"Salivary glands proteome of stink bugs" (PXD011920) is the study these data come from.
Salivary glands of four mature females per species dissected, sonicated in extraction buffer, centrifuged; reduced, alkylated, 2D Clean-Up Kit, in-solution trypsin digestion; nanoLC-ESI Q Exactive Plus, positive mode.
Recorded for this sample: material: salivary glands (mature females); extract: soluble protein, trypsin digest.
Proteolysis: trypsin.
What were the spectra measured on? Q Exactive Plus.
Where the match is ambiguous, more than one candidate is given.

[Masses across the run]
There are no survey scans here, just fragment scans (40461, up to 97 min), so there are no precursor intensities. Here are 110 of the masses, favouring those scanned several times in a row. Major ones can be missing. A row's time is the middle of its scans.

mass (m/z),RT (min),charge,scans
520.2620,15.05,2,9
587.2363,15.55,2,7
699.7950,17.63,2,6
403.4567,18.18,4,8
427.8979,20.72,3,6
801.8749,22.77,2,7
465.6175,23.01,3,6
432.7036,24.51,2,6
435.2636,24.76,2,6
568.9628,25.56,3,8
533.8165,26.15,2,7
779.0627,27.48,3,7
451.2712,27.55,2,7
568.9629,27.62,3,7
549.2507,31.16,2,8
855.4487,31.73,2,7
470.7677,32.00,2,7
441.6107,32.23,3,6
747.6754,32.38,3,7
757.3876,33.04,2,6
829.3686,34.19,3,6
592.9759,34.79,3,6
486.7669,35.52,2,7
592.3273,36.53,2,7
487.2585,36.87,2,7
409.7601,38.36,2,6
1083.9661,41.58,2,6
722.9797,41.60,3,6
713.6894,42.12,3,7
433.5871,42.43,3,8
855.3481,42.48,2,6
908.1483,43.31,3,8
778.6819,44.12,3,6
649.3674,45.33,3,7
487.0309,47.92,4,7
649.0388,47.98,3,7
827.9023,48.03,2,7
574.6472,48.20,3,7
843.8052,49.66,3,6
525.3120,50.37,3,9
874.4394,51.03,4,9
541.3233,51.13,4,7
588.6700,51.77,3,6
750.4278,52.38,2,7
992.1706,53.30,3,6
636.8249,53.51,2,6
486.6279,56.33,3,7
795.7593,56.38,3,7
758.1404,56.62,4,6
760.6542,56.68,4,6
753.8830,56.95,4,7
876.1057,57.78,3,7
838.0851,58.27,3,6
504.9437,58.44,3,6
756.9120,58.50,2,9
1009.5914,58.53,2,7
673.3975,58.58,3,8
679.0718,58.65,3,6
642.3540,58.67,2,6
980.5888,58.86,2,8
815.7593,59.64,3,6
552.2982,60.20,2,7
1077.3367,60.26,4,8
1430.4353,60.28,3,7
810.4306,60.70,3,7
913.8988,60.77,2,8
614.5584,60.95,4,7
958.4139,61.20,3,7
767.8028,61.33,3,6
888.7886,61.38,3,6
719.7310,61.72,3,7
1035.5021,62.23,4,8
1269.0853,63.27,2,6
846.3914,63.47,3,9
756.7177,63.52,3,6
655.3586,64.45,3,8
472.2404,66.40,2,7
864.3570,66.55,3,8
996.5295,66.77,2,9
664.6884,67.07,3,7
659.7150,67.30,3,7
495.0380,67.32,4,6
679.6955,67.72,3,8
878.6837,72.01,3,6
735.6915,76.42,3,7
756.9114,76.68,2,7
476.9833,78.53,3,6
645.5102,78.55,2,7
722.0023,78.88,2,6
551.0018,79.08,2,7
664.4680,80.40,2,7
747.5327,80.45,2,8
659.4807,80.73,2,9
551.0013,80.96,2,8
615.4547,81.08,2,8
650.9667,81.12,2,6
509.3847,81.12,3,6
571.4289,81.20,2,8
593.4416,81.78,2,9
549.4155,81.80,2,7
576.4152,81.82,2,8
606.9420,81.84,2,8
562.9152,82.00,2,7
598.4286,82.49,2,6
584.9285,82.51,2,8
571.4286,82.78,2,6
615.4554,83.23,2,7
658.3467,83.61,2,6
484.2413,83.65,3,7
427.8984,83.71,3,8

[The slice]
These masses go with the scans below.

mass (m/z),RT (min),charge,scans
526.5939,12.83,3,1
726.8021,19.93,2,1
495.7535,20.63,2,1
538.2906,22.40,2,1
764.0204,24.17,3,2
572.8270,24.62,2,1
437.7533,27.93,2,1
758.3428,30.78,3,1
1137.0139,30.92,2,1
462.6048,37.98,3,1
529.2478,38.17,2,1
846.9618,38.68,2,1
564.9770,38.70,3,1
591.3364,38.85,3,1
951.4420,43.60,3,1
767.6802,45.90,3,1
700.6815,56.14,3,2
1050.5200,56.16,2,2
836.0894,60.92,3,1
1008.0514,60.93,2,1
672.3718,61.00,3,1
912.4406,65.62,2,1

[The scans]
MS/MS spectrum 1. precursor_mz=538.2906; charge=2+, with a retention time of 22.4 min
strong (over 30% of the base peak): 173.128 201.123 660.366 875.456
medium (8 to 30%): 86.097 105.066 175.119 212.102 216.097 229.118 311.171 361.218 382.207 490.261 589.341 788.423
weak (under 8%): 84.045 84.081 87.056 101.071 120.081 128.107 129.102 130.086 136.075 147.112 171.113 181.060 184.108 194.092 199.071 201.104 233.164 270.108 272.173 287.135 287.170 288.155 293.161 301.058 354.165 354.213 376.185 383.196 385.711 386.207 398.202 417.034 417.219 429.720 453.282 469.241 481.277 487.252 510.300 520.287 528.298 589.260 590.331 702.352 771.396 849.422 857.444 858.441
Sequence: SISQAVESVR [0.99]
Assignments:
175.119 → y1
361.218 → y3
490.261 → y4
660.366 → y6
788.423 → y7
875.456 → y8
201.123 → b2
288.155 → b3
487.252 → b5
771.396 → y7-NH3
385.711 → y7-H2O++
857.444 → y8-H2O
429.720 → y8-NH3++
398.202 → b4-H2O
469.241 → b5-H2O
173.128 → a2
171.113 → int(AV)
216.097 → int(SQ)
287.135 → int(SQA)
84.045 → Imm-E-H2O
86.097 → Imm-L/I
101.071 → Imm-Q
Probable co-eluting peptide: VEFIGDQNR, 2+, precursor 539.27. Ions: b2 229.118, b3 376.185, y3 417.219, y6 702.352, y7 849.422

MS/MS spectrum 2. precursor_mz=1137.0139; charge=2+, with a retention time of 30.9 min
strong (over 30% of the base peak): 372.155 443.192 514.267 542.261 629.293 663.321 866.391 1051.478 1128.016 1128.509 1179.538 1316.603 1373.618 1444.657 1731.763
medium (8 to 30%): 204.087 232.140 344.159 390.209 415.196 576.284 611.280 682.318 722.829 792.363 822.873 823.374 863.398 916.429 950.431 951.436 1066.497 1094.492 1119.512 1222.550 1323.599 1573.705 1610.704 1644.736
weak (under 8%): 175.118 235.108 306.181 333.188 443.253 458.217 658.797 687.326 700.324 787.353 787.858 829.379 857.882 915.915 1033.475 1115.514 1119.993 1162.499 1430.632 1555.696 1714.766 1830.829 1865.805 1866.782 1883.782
Sequence: [Gln->pyro-Glu]-QPYAVSAEAGHQTSAESWGTGR [0.99]
Assignments:
175.118 → y1
232.140 → y2
333.188 → y3
390.209 → y4
576.284 → y5
663.321 → y6
792.363 → y7
863.398 → y8
950.431 → y9
1051.478 → y10
1179.538 → y11
1316.603 → y12
658.797 → y12++
1373.618 → y13
1444.657 → y14
722.829 → y14++
1573.705 → y15
787.353 → y15++
1644.736 → y16
822.873 → y16++
1731.763 → y17
866.391 → y17++
1830.829 → y18
915.915 → y18++
951.436 → y19++
372.155 → b3
443.192 → b4
542.261 → b5
629.293 → b6
700.324 → b7
829.379 → b8
1094.492 → b11
1222.550 → b12
1323.599 → b13
1610.704 → b16
1033.475 → y10-H2O
1162.499 → y11-NH3
1555.696 → y15-H2O
857.882 → y17-NH3++
611.280 → b6-H2O
682.318 → b7-H2O
1865.805 → b18-H2O
1866.782 → b18-NH3
344.159 → a3
415.196 → a4
514.267 → a5
1066.497 → a11
1128.016 → p-H2O++
1128.509 → p-NH3++
235.108 → int(YA)
787.858 → y15++ isotope
823.374 → y16++ isotope

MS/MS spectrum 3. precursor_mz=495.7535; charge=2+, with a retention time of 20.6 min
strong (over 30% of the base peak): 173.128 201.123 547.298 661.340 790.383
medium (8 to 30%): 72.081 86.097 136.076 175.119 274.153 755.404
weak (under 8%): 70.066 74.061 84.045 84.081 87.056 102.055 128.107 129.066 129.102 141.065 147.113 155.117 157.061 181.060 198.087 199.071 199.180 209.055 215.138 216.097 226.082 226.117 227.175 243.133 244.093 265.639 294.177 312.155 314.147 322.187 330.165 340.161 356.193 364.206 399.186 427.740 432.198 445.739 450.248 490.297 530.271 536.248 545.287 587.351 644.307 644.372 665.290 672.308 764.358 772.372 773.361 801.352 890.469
Sequence: SLENPQFR [0.95]
Assignments:
175.119 → y1
322.187 → y2
450.248 → y3
547.298 → y4
274.153 → y4++
661.340 → y5
790.383 → y6
201.123 → b2
330.165 → b3
530.271 → y4-NH3
265.639 → y4-NH3++
772.372 → y6-H2O
773.361 → y6-NH3
312.155 → b3-H2O
173.128 → a2
215.138 → int(LE-CO)
216.097 → int(EN-CO)
226.082 → int(EN-H2O)
226.117 → int(PQ)
243.133 → int(LE)
244.093 → int(EN)
340.161 → int(NPQ)
70.066 → Imm-P
84.045 → Imm-E-H2O
86.097 → Imm-L/I
87.056 → Imm-N
102.055 → Imm-E

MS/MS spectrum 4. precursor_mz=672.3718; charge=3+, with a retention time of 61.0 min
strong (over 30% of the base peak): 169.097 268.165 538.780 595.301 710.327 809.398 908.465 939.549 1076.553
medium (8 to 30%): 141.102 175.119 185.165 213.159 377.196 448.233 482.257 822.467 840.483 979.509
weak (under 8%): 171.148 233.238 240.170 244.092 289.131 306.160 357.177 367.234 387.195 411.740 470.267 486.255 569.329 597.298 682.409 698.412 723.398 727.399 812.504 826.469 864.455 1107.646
Sequence: VLLQDLTGVPAVVDFAAMR [0.95]
Assignments:
175.119 → y1
306.160 → y2
377.196 → y3
448.233 → y4
595.301 → y5
710.327 → y6
809.398 → y7
908.465 → y8
979.509 → y9
1076.553 → y10
538.780 → y10++
213.159 → b2
569.329 → b5
682.409 → b6
840.483 → b8
939.549 → b9
1107.646 → b11
289.131 → y2-NH3
822.467 → b8-H2O
185.165 → a2
141.102 → int(PA-CO)
169.097 → int(PA)
244.092 → int(QD)
268.165 → int(VPA)
357.177 → int(LQD)
367.234 → int(VPAV)
482.257 → int(PAVVD)

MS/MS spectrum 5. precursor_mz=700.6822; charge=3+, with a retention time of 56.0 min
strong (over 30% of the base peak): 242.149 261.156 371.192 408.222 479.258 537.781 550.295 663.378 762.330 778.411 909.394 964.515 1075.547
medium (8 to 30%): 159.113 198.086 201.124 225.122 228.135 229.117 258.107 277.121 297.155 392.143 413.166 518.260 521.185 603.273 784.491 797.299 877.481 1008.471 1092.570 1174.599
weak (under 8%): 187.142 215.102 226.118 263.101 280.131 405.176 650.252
Sequence: IQEFEDFVQSVDIAAFNK [0.99]
Assignments:
261.156 → y2
408.222 → y3
479.258 → y4
550.295 → y5
663.378 → y6
778.411 → y7
877.481 → y8
964.515 → y9
1092.570 → y10
242.149 → b2
371.192 → b3
518.260 → b4
762.330 → b6
909.394 → b7
1008.471 → b8
1075.547 → y10-NH3
537.781 → y10-H2O++
1174.599 → y11-NH3
225.122 → b2-NH3
201.124 → int(DI-CO)
215.102 → int(VD)
228.135 → int(VQ)
229.117 → int(DI)
258.107 → int(QE)
263.101 → int(DF)
277.121 → int(EF)
392.143 → int(FED)
405.176 → int(QEF)
521.185 → int(EFED)

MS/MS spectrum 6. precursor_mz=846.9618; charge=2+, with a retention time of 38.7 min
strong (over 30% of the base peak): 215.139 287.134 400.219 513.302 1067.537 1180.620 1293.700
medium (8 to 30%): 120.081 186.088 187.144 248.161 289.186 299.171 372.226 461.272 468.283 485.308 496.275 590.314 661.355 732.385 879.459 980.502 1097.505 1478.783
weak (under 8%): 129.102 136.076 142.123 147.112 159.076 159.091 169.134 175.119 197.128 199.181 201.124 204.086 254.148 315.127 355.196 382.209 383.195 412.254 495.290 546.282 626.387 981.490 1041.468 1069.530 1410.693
Sequence: ITGQIISTFAAENVTK [0.99]
Assignments:
147.112 → y1
248.161 → y2
461.272 → y4
590.314 → y5
661.355 → y6
732.385 → y7
879.459 → y8
980.502 → y9
1067.537 → y10
1180.620 → y11
1293.700 → y12
1478.783 → y14
215.139 → b2
400.219 → b4
513.302 → b5
626.387 → b6
129.102 → y1-H2O
197.128 → b2-H2O
254.148 → b3-H2O
382.209 → b4-H2O
383.195 → b4-NH3
495.290 → b5-H2O
496.275 → b5-NH3
187.144 → a2
372.226 → a4
485.308 → a5
159.076 → int(TG)
186.088 → int(GQ)
201.124 → int(IS)
287.134 → int(TGQ)
299.171 → int(GQI)
315.127 → int(AEN)
412.254 → int(GQII)
120.081 → Imm-F

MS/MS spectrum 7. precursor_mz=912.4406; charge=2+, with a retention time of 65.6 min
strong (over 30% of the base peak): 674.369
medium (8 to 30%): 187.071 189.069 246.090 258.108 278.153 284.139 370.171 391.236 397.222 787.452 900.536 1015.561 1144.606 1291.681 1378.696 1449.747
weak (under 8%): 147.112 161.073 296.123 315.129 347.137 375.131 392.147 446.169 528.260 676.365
Sequence: GMGEASFEDLLPWLMK [0.99]
Assignments:
147.112 → y1
278.153 → y2
391.236 → y3
674.369 → y5
787.452 → y6
900.536 → y7
1015.561 → y8
1144.606 → y9
1291.681 → y10
1378.696 → y11
1449.747 → y12
189.069 → b2
246.090 → b3
375.131 → b4
446.169 → b5
161.073 → a2
347.137 → a4
187.071 → int(GE)
258.108 → int(GEA)
284.139 → int(PW)
392.147 → int(FED)
397.222 → int(LPW)
528.260 → int(PWLM)

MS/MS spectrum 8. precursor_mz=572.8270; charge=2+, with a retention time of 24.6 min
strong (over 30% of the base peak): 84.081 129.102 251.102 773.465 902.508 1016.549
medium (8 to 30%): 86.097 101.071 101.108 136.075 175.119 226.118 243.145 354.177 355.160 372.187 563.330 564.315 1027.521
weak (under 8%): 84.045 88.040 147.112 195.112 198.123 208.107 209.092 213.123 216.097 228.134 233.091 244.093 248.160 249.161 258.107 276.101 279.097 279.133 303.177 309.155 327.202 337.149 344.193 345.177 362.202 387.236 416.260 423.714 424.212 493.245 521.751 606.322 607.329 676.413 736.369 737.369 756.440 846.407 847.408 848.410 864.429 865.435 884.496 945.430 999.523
Sequence: KNEPLFLQR [0.99]
Assignments:
175.119 → y1
303.177 → y2
416.260 → y3
563.330 → y4
676.413 → y5
773.465 → y6
387.236 → y6++
902.508 → y7
1016.549 → y8
243.145 → b2
372.187 → b3
756.440 → y6-NH3
884.496 → y7-H2O
999.523 → y8-NH3
226.118 → b2-NH3
354.177 → b3-H2O
355.160 → b3-NH3
101.108 → a1
344.193 → a3
564.315 → p-NH3++
216.097 → int(NE-CO)
244.093 → int(NE)
84.045 → Imm-E-H2O
84.081 → Imm-K-NH3
86.097 → Imm-L/I
101.071 → Imm-Q

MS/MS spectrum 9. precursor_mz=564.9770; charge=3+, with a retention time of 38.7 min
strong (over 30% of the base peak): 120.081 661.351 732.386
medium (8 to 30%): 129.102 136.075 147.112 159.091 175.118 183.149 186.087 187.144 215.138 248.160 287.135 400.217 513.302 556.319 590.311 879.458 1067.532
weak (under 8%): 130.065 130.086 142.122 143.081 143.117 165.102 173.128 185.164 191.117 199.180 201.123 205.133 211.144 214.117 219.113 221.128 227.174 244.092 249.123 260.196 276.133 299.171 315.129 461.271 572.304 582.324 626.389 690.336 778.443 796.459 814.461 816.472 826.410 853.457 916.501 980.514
Same neutral mass as scan 6, at another charge and at about the same time. Shared peaks include that scan's y2, y4, y5, y6, y7, y8, y9 and y10.
Sequence: ITGQIISTFAAENVTK [0.99]
Assignments:
147.112 → y1
248.160 → y2
461.271 → y4
590.311 → y5
661.351 → y6
732.386 → y7
879.458 → y8
980.514 → y9
1067.532 → y10
215.138 → b2
400.217 → b4
513.302 → b5
626.389 → b6
814.461 → b8
129.102 → y1-H2O
130.086 → y1-NH3
572.304 → y5-H2O
796.459 → b8-H2O
187.144 → a2
143.081 → int(AA)
173.128 → int(IS-CO)
186.087 → int(GQ)
191.117 → int(FA-CO)
199.180 → int(II-CO)
201.123 → int(IS)
214.117 → int(NV)
219.113 → int(FA)
221.128 → int(TF-CO)
227.174 → int(II)
244.092 → int(EN)
249.123 → int(TF)
287.135 → int(TGQ)
299.171 → int(GQI)
315.129 → int(AEN)
120.081 → Imm-F

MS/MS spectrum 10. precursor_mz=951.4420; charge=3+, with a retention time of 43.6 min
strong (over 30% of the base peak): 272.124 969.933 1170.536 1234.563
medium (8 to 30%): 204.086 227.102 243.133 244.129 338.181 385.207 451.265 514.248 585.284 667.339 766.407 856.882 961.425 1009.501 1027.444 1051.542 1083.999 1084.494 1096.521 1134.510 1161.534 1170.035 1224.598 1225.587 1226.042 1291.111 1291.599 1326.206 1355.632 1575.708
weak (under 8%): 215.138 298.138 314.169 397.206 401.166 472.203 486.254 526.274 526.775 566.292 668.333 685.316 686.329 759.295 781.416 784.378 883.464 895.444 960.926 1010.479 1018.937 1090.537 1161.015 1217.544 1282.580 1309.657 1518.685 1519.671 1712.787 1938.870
Sequence: DGVIEATLDPEHGYMQSNEVTDIYR [0.99]
Assignments:
338.181 → y2
451.265 → y3
566.292 → y4
667.339 → y5
766.407 → y6
895.444 → y7
1009.501 → y8
1096.521 → y9
1224.598 → y10
1355.632 → y11
1518.685 → y12
1575.708 → y13
1712.787 → y14
856.882 → y14++
1938.870 → y16
969.933 → y16++
1027.444 → y17++
1083.999 → y18++
1134.510 → y19++
1170.035 → y20++
1234.563 → y21++
1291.111 → y22++
272.124 → b3
385.207 → b4
514.248 → b5
585.284 → b6
686.329 → b7
960.926 → y16-H2O++
961.425 → y16-NH3++
1018.937 → y17-NH3++
1161.015 → y20-H2O++
1161.534 → y20-NH3++
1226.042 → y21-NH3++
1282.580 → y22-NH3++
668.333 → b7-H2O
781.416 → b8-H2O
1084.494 → b20-H2O++
244.129 → a3
486.254 → a5
215.138 → int(TL)
227.102 → int(PE)
243.133 → int(IE)
314.169 → int(IEA)
1170.536 → y20++ isotope

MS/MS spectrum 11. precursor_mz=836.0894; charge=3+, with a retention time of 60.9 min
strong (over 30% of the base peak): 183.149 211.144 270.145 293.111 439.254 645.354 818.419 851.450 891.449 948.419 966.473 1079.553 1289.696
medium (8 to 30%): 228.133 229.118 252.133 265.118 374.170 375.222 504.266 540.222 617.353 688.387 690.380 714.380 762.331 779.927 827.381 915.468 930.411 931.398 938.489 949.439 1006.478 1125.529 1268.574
Sequence: EYVQQNWPATPLLDYALEVEK [0.99]
Assignments:
375.222 → y3
504.266 → y4
617.353 → y5
688.387 → y6
851.450 → y7
966.473 → y8
1079.553 → y9
1289.696 → y11
645.354 → y11++
779.927 → y14++
293.111 → b2
762.331 → b6
948.419 → b7
949.439 → y8-NH3
374.170 → b3-H2O
930.411 → b7-H2O
931.398 → b7-NH3
265.118 → a2
183.149 → int(PL-CO)
211.144 → int(PL)
228.133 → int(VQ)
229.118 → int(LD)
252.133 → int(PAT-H2O)
270.145 → int(PAT)
439.254 → int(PLLD)

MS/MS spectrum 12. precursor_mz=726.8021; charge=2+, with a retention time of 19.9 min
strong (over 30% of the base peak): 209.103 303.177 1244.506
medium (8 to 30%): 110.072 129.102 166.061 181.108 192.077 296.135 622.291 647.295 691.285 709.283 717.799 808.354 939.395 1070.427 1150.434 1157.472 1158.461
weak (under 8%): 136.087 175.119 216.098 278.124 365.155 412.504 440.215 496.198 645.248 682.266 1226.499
Sequence: AHSSMMGDGFEQR [0.99]
Assignments:
175.119 → y1
303.177 → y2
808.354 → y7
939.395 → y8
1157.472 → y10
1244.506 → y11
691.285 → y12++
209.103 → b2
296.135 → b3
645.248 → b6
1150.434 → b11
1226.499 → y11-H2O
278.124 → b3-H2O
365.155 → b4-H2O
496.198 → b5-H2O
181.108 → a2
717.799 → p-H2O++
110.072 → Imm-H

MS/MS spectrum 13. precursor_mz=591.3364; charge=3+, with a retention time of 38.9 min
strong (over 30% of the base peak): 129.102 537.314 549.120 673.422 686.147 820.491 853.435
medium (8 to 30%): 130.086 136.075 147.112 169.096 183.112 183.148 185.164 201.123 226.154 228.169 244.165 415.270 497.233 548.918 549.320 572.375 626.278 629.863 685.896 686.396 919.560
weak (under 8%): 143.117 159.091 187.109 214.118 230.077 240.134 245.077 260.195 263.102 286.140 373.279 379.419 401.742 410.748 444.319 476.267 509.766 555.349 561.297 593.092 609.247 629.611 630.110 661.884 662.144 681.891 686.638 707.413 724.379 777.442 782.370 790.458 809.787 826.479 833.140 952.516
Sequence: VKPAVNDEVFTQALLK [0.99]
Assignments:
147.112 → y1
260.195 → y2
373.279 → y3
444.319 → y4
572.375 → y5
673.422 → y6
820.491 → y7
410.748 → y7++
919.560 → y8
724.379 → y13++
228.169 → b2
853.435 → b8
952.516 → b9
129.102 → y1-H2O
130.086 → y1-NH3
555.349 → y5-NH3
401.742 → y7-H2O++
497.233 → int(PAVND)
626.278 → int(PAVNDE)

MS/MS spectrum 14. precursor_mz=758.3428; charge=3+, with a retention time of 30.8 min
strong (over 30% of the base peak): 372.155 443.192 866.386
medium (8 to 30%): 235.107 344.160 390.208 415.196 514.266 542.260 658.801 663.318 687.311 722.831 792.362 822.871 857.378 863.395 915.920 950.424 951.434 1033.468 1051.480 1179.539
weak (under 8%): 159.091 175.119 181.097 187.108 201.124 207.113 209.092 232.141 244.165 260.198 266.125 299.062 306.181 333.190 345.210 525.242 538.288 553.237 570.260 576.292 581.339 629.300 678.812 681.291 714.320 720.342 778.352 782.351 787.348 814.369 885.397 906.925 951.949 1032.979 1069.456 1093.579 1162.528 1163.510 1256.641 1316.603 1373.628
The same neutral mass as scan 2, at another charge and at about the same time. Recurring here: that scan's y12++, y13, y14++, y15++, y16++, y17++, y18++ and y19++.
Sequence: [Gln->pyro-Glu]-QPYAVSAEAGHQTSAESWGTGR [0.99]
Assignments:
175.119 → y1
232.141 → y2
333.190 → y3
390.208 → y4
576.292 → y5
663.318 → y6
792.362 → y7
863.395 → y8
950.424 → y9
1051.480 → y10
1179.539 → y11
1316.603 → y12
658.801 → y12++
1373.628 → y13
687.311 → y13++
722.831 → y14++
787.348 → y15++
822.871 → y16++
866.386 → y17++
915.920 → y18++
951.434 → y19++
1032.979 → y20++
209.092 → b2
372.155 → b3
443.192 → b4
542.260 → b5
1033.468 → y10-H2O
714.320 → y14-NH3++
778.352 → y15-H2O++
857.378 → y17-H2O++
906.925 → y18-H2O++
181.097 → a2
344.160 → a3
415.196 → a4
514.266 → a5
187.108 → int(VS)
207.113 → int(YA-CO)
235.107 → int(YA)
266.125 → int(HQ)
159.091 → Imm-W

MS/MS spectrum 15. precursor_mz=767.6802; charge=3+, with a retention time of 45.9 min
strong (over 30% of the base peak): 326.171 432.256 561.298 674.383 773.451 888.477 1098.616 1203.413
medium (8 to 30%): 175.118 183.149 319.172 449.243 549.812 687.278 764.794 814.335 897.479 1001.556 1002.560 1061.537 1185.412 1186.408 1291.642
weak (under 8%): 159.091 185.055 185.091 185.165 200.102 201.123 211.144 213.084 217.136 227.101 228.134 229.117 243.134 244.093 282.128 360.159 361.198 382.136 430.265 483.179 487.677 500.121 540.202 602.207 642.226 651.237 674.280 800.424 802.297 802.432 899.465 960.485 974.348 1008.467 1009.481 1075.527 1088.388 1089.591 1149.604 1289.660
Sequence: DEHTGFN[Deamidated]GDNDPIDVLEIGSR [0.98]
Assignments:
175.118 → y1
319.172 → y3
432.256 → y4
561.298 → y5
674.383 → y6
773.451 → y7
888.477 → y8
1001.556 → y9
1098.616 → y10
549.812 → y10++
382.136 → b3
483.179 → b4
540.202 → b5
687.278 → b6
802.297 → b7
974.348 → b9
487.677 → b9++
1088.388 → b10
1203.413 → b11
602.207 → b11++
764.794 → b14++
814.335 → b15++
1185.412 → b11-H2O
642.226 → b12-NH3++
183.149 → int(PI-CO)
201.123 → int(ID-CO)
211.144 → int(PI)
229.117 → int(ID)
243.134 → int(LE)
326.171 → int(DPI)
1002.560 → y9 isotope
1186.408 → b11-H2O isotope

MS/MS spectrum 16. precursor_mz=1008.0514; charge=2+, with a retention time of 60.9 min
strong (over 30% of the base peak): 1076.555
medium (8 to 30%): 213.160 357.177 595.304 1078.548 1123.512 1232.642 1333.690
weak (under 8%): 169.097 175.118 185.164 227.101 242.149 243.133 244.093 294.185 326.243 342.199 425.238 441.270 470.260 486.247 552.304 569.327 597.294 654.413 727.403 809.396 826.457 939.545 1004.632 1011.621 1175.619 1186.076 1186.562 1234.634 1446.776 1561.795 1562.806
The same neutral mass as scan 4, at another charge and at about the same time. Shared peaks include scan 4's b2, b5, b9, y1, y5, y7 and y10.
Sequence: VLLQDLTGVPAVVDFAAMR [0.95]
Assignments:
175.118 → y1
595.304 → y5
809.396 → y7
1076.555 → y10
1175.619 → y11
1232.642 → y12
1333.690 → y13
1446.776 → y14
1561.795 → y15
213.160 → b2
326.243 → b3
569.327 → b5
939.545 → b9
552.304 → b5-NH3
185.164 → a2
169.097 → int(PA)
242.149 → int(LQ)
244.093 → int(QD)
357.177 → int(LQD)
470.260 → int(LLQD)
1562.806 → y15 isotope

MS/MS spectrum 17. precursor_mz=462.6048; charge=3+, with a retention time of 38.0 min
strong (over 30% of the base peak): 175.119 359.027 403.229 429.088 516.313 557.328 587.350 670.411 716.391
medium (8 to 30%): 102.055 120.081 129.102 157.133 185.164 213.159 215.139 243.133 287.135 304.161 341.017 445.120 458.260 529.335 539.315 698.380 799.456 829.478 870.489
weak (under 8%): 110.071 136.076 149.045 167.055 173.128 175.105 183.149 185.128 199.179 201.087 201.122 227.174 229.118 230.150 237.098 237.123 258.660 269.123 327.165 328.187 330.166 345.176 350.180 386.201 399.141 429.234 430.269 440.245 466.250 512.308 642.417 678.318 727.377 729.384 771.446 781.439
Sequence: KTDLVIEAIVER [0.99]
Assignments:
175.119 → y1
304.161 → y2
403.229 → y3
516.313 → y4
258.660 → y4++
587.350 → y5
716.391 → y6
829.478 → y7
230.150 → b2
345.176 → b3
458.260 → b4
557.328 → b5
670.411 → b6
799.456 → b7
870.489 → b8
287.135 → y2-NH3
386.201 → y3-NH3
698.380 → y6-H2O
512.308 → y9-H2O++
327.165 → b3-H2O
440.245 → b4-H2O
539.315 → b5-H2O
781.439 → b7-H2O
529.335 → a5
642.417 → a6
157.133 → int(AI-CO)
185.128 → int(AI)
185.164 → int(LV-CO)
201.087 → int(EA)
201.122 → int(DL-CO)
213.159 → int(LV)
215.139 → int(IE-CO)
229.118 → int(DL)
243.133 → int(IE)
328.187 → int(DLV)
330.166 → int(TDL)
429.234 → int(TDLV)
102.055 → Imm-E

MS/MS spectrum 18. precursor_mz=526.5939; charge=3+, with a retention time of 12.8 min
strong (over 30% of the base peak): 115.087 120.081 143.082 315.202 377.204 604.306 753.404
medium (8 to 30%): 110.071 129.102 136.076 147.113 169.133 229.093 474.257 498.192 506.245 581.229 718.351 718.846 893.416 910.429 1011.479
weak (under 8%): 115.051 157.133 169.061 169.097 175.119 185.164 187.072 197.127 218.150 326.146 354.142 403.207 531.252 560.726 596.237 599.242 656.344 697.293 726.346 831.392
Sequence: AAGGNPVTGQHASDPAK [0.98]
Assignments:
147.113 → y1
218.150 → y2
315.202 → y3
910.429 → y9
1011.479 → y10
506.245 → y10++
604.306 → y12++
718.351 → y15++
143.082 → b2
531.252 → b12++
129.102 → y1-H2O
893.416 → y9-NH3
354.142 → b5-NH3
115.087 → a2
115.051 → int(GG)
169.097 → int(PA)
169.133 → int(PV-CO)
197.127 → int(PV)
229.093 → int(GGN)
326.146 → int(GGNP)
110.071 → Imm-H

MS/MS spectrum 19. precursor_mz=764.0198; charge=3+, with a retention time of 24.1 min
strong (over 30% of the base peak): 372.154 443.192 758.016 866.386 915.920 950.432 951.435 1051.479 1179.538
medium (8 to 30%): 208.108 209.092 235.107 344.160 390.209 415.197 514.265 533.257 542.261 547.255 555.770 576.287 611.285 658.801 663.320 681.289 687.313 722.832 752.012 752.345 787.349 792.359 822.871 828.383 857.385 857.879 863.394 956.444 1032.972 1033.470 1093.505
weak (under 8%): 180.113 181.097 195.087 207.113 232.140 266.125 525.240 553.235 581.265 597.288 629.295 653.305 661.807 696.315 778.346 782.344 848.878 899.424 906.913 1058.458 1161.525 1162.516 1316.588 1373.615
Relative to scan 2, the neutral mass is about 17.02 Da heavier. Recurring here: scan 2's y12++, y13, y14++, y15++, y16++, y17++, y18++ and y19++.
Sequence: QPYAVSAEAGHQTSAESWGTGR [0.99]
Assignments:
232.140 → y2
390.209 → y4
576.287 → y5
663.320 → y6
792.359 → y7
863.394 → y8
950.432 → y9
1051.479 → y10
1179.538 → y11
1316.588 → y12
658.801 → y12++
1373.615 → y13
687.313 → y13++
722.832 → y14++
787.349 → y15++
822.871 → y16++
866.386 → y17++
915.920 → y18++
951.435 → y19++
1032.972 → y20++
857.879 → b17++
1058.458 → b21++
1033.470 → y10-H2O
1161.525 → y11-H2O
1162.516 → y11-NH3
581.265 → y11-H2O++
778.346 → y15-H2O++
857.385 → y17-H2O++
906.913 → y18-H2O++
208.108 → b2-H2O
209.092 → b2-NH3
372.154 → b3-NH3
443.192 → b4-NH3
542.261 → b5-NH3
629.295 → b6-NH3
828.383 → b8-H2O
899.424 → b9-H2O
956.444 → b10-H2O
1093.505 → b11-H2O
547.255 → b11-H2O++
611.285 → b12-H2O++
661.807 → b13-H2O++
848.878 → b17-H2O++
758.016 → p-H2O+++
195.087 → int(GH)
207.113 → int(YA-CO)
235.107 → int(YA)
266.125 → int(HQ)

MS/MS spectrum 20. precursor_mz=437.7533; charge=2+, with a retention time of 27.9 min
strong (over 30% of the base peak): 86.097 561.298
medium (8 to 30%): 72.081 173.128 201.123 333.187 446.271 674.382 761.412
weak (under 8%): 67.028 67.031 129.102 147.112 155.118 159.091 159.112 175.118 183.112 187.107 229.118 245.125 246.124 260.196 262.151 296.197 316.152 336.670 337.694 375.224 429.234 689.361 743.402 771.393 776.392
Sequence: LSIDLASR [0.99]
Assignments:
175.118 → y1
262.151 → y2
333.187 → y3
446.271 → y4
561.298 → y5
674.382 → y6
337.694 → y6++
761.412 → y7
201.123 → b2
429.234 → b4
245.125 → y2-NH3
743.402 → y7-H2O
183.112 → b2-H2O
296.197 → b3-H2O
173.128 → a2
229.118 → int(ID)
316.152 → int(SID)
86.097 → Imm-L/I

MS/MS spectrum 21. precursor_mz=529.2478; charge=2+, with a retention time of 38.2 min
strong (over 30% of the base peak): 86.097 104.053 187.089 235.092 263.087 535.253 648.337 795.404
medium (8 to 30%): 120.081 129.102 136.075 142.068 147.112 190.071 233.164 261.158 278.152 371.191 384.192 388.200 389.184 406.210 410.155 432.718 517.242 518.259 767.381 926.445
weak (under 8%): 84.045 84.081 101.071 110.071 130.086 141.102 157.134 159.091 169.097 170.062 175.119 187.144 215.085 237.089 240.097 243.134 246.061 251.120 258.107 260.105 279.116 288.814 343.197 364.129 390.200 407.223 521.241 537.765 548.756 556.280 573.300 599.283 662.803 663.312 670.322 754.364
Sequence: MMFLEQMK [0.99]
Assignments:
147.112 → y1
278.152 → y2
406.210 → y3
535.253 → y4
648.337 → y5
795.404 → y6
926.445 → y7
263.087 → b2
410.155 → b3
129.102 → y1-H2O
130.086 → y1-NH3
388.200 → y3-H2O
389.184 → y3-NH3
517.242 → y4-H2O
235.092 → a2
233.164 → int(FL-CO)
240.097 → int(EQ-H2O)
243.134 → int(LE)
251.120 → int(MF-CO)
258.107 → int(EQ)
260.105 → int(QM)
261.158 → int(FL)
279.116 → int(MF)
371.191 → int(LEQ)
390.200 → int(FLE)
518.259 → int(FLEQ)
521.241 → int(MFLE)
84.045 → Imm-E-H2O
84.081 → Imm-K-NH3
86.097 → Imm-L/I
101.071 → Imm-Q
104.053 → Imm-M
120.081 → Imm-F

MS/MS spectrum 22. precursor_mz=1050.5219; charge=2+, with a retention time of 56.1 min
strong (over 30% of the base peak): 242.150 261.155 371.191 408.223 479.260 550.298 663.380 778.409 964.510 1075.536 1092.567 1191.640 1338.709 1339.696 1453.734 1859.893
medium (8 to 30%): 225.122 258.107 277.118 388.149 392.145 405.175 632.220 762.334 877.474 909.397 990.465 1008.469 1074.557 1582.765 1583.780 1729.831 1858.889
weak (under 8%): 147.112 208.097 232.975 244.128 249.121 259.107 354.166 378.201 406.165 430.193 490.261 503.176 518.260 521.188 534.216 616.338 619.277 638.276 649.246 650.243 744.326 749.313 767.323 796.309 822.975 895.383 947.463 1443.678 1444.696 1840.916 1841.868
Same neutral mass as scan 5, at another charge and at about the same time. The peaks in common include scan 5's y3, y4, y5, y6, y7, y8, y9 and y10.
Sequence: IQEFEDFVQSVDIAAFNK [0.99]
Assignments:
147.112 → y1
261.155 → y2
408.223 → y3
479.260 → y4
550.298 → y5
663.380 → y6
778.409 → y7
877.474 → y8
964.510 → y9
1092.567 → y10
1191.640 → y11
1338.709 → y12
1453.734 → y13
1582.765 → y14
1729.831 → y15
1858.889 → y16
242.150 → b2
371.191 → b3
518.260 → b4
762.334 → b6
909.397 → b7
1008.469 → b8
244.128 → y2-NH3
1074.557 → y10-H2O
1075.536 → y10-NH3
1841.868 → y16-NH3
225.122 → b2-NH3
354.166 → b3-NH3
744.326 → b6-H2O
990.465 → b8-H2O
249.121 → int(EF-CO)
258.107 → int(QE)
259.107 → int(EF-H2O)
277.118 → int(EF)
392.145 → int(FED)
405.175 → int(QEF)
430.193 → int(QSVD)
521.188 → int(EFED)
534.216 → int(QEFE)
1583.780 → y14 isotope
1859.893 → y16 isotope

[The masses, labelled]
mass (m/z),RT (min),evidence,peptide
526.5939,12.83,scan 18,AAGGNPVTGQHASDPAK
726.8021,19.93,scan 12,AHSSMMGDGFEQR
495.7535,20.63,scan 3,SLENPQFR
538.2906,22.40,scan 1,SISQAVESVR
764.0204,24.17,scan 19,QPYAVSAEAGHQTSAESWGTGR
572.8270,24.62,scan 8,KNEPLFLQR
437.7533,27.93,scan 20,LSIDLASR
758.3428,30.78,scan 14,[Gln->pyro-Glu]-QPYAVSAEAGHQTSAESWGTGR
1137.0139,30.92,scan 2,[Gln->pyro-Glu]-QPYAVSAEAGHQTSAESWGTGR
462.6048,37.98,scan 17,KTDLVIEAIVER
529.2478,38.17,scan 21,MMFLEQMK
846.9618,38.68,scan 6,ITGQIISTFAAENVTK
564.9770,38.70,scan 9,ITGQIISTFAAENVTK
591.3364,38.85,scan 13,VKPAVNDEVFTQALLK
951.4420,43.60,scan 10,DGVIEATLDPEHGYMQSNEVTDIYR
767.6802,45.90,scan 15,DEHTGFN[Deamidated]GDNDPIDVLEIGSR
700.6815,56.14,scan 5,IQEFEDFVQSVDIAAFNK
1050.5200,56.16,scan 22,IQEFEDFVQSVDIAAFNK
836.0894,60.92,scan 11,EYVQQNWPATPLLDYALEVEK
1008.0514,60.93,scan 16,VLLQDLTGVPAVVDFAAMR
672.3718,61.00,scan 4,VLLQDLTGVPAVVDFAAMR
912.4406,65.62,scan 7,GMGEASFEDLLPWLMK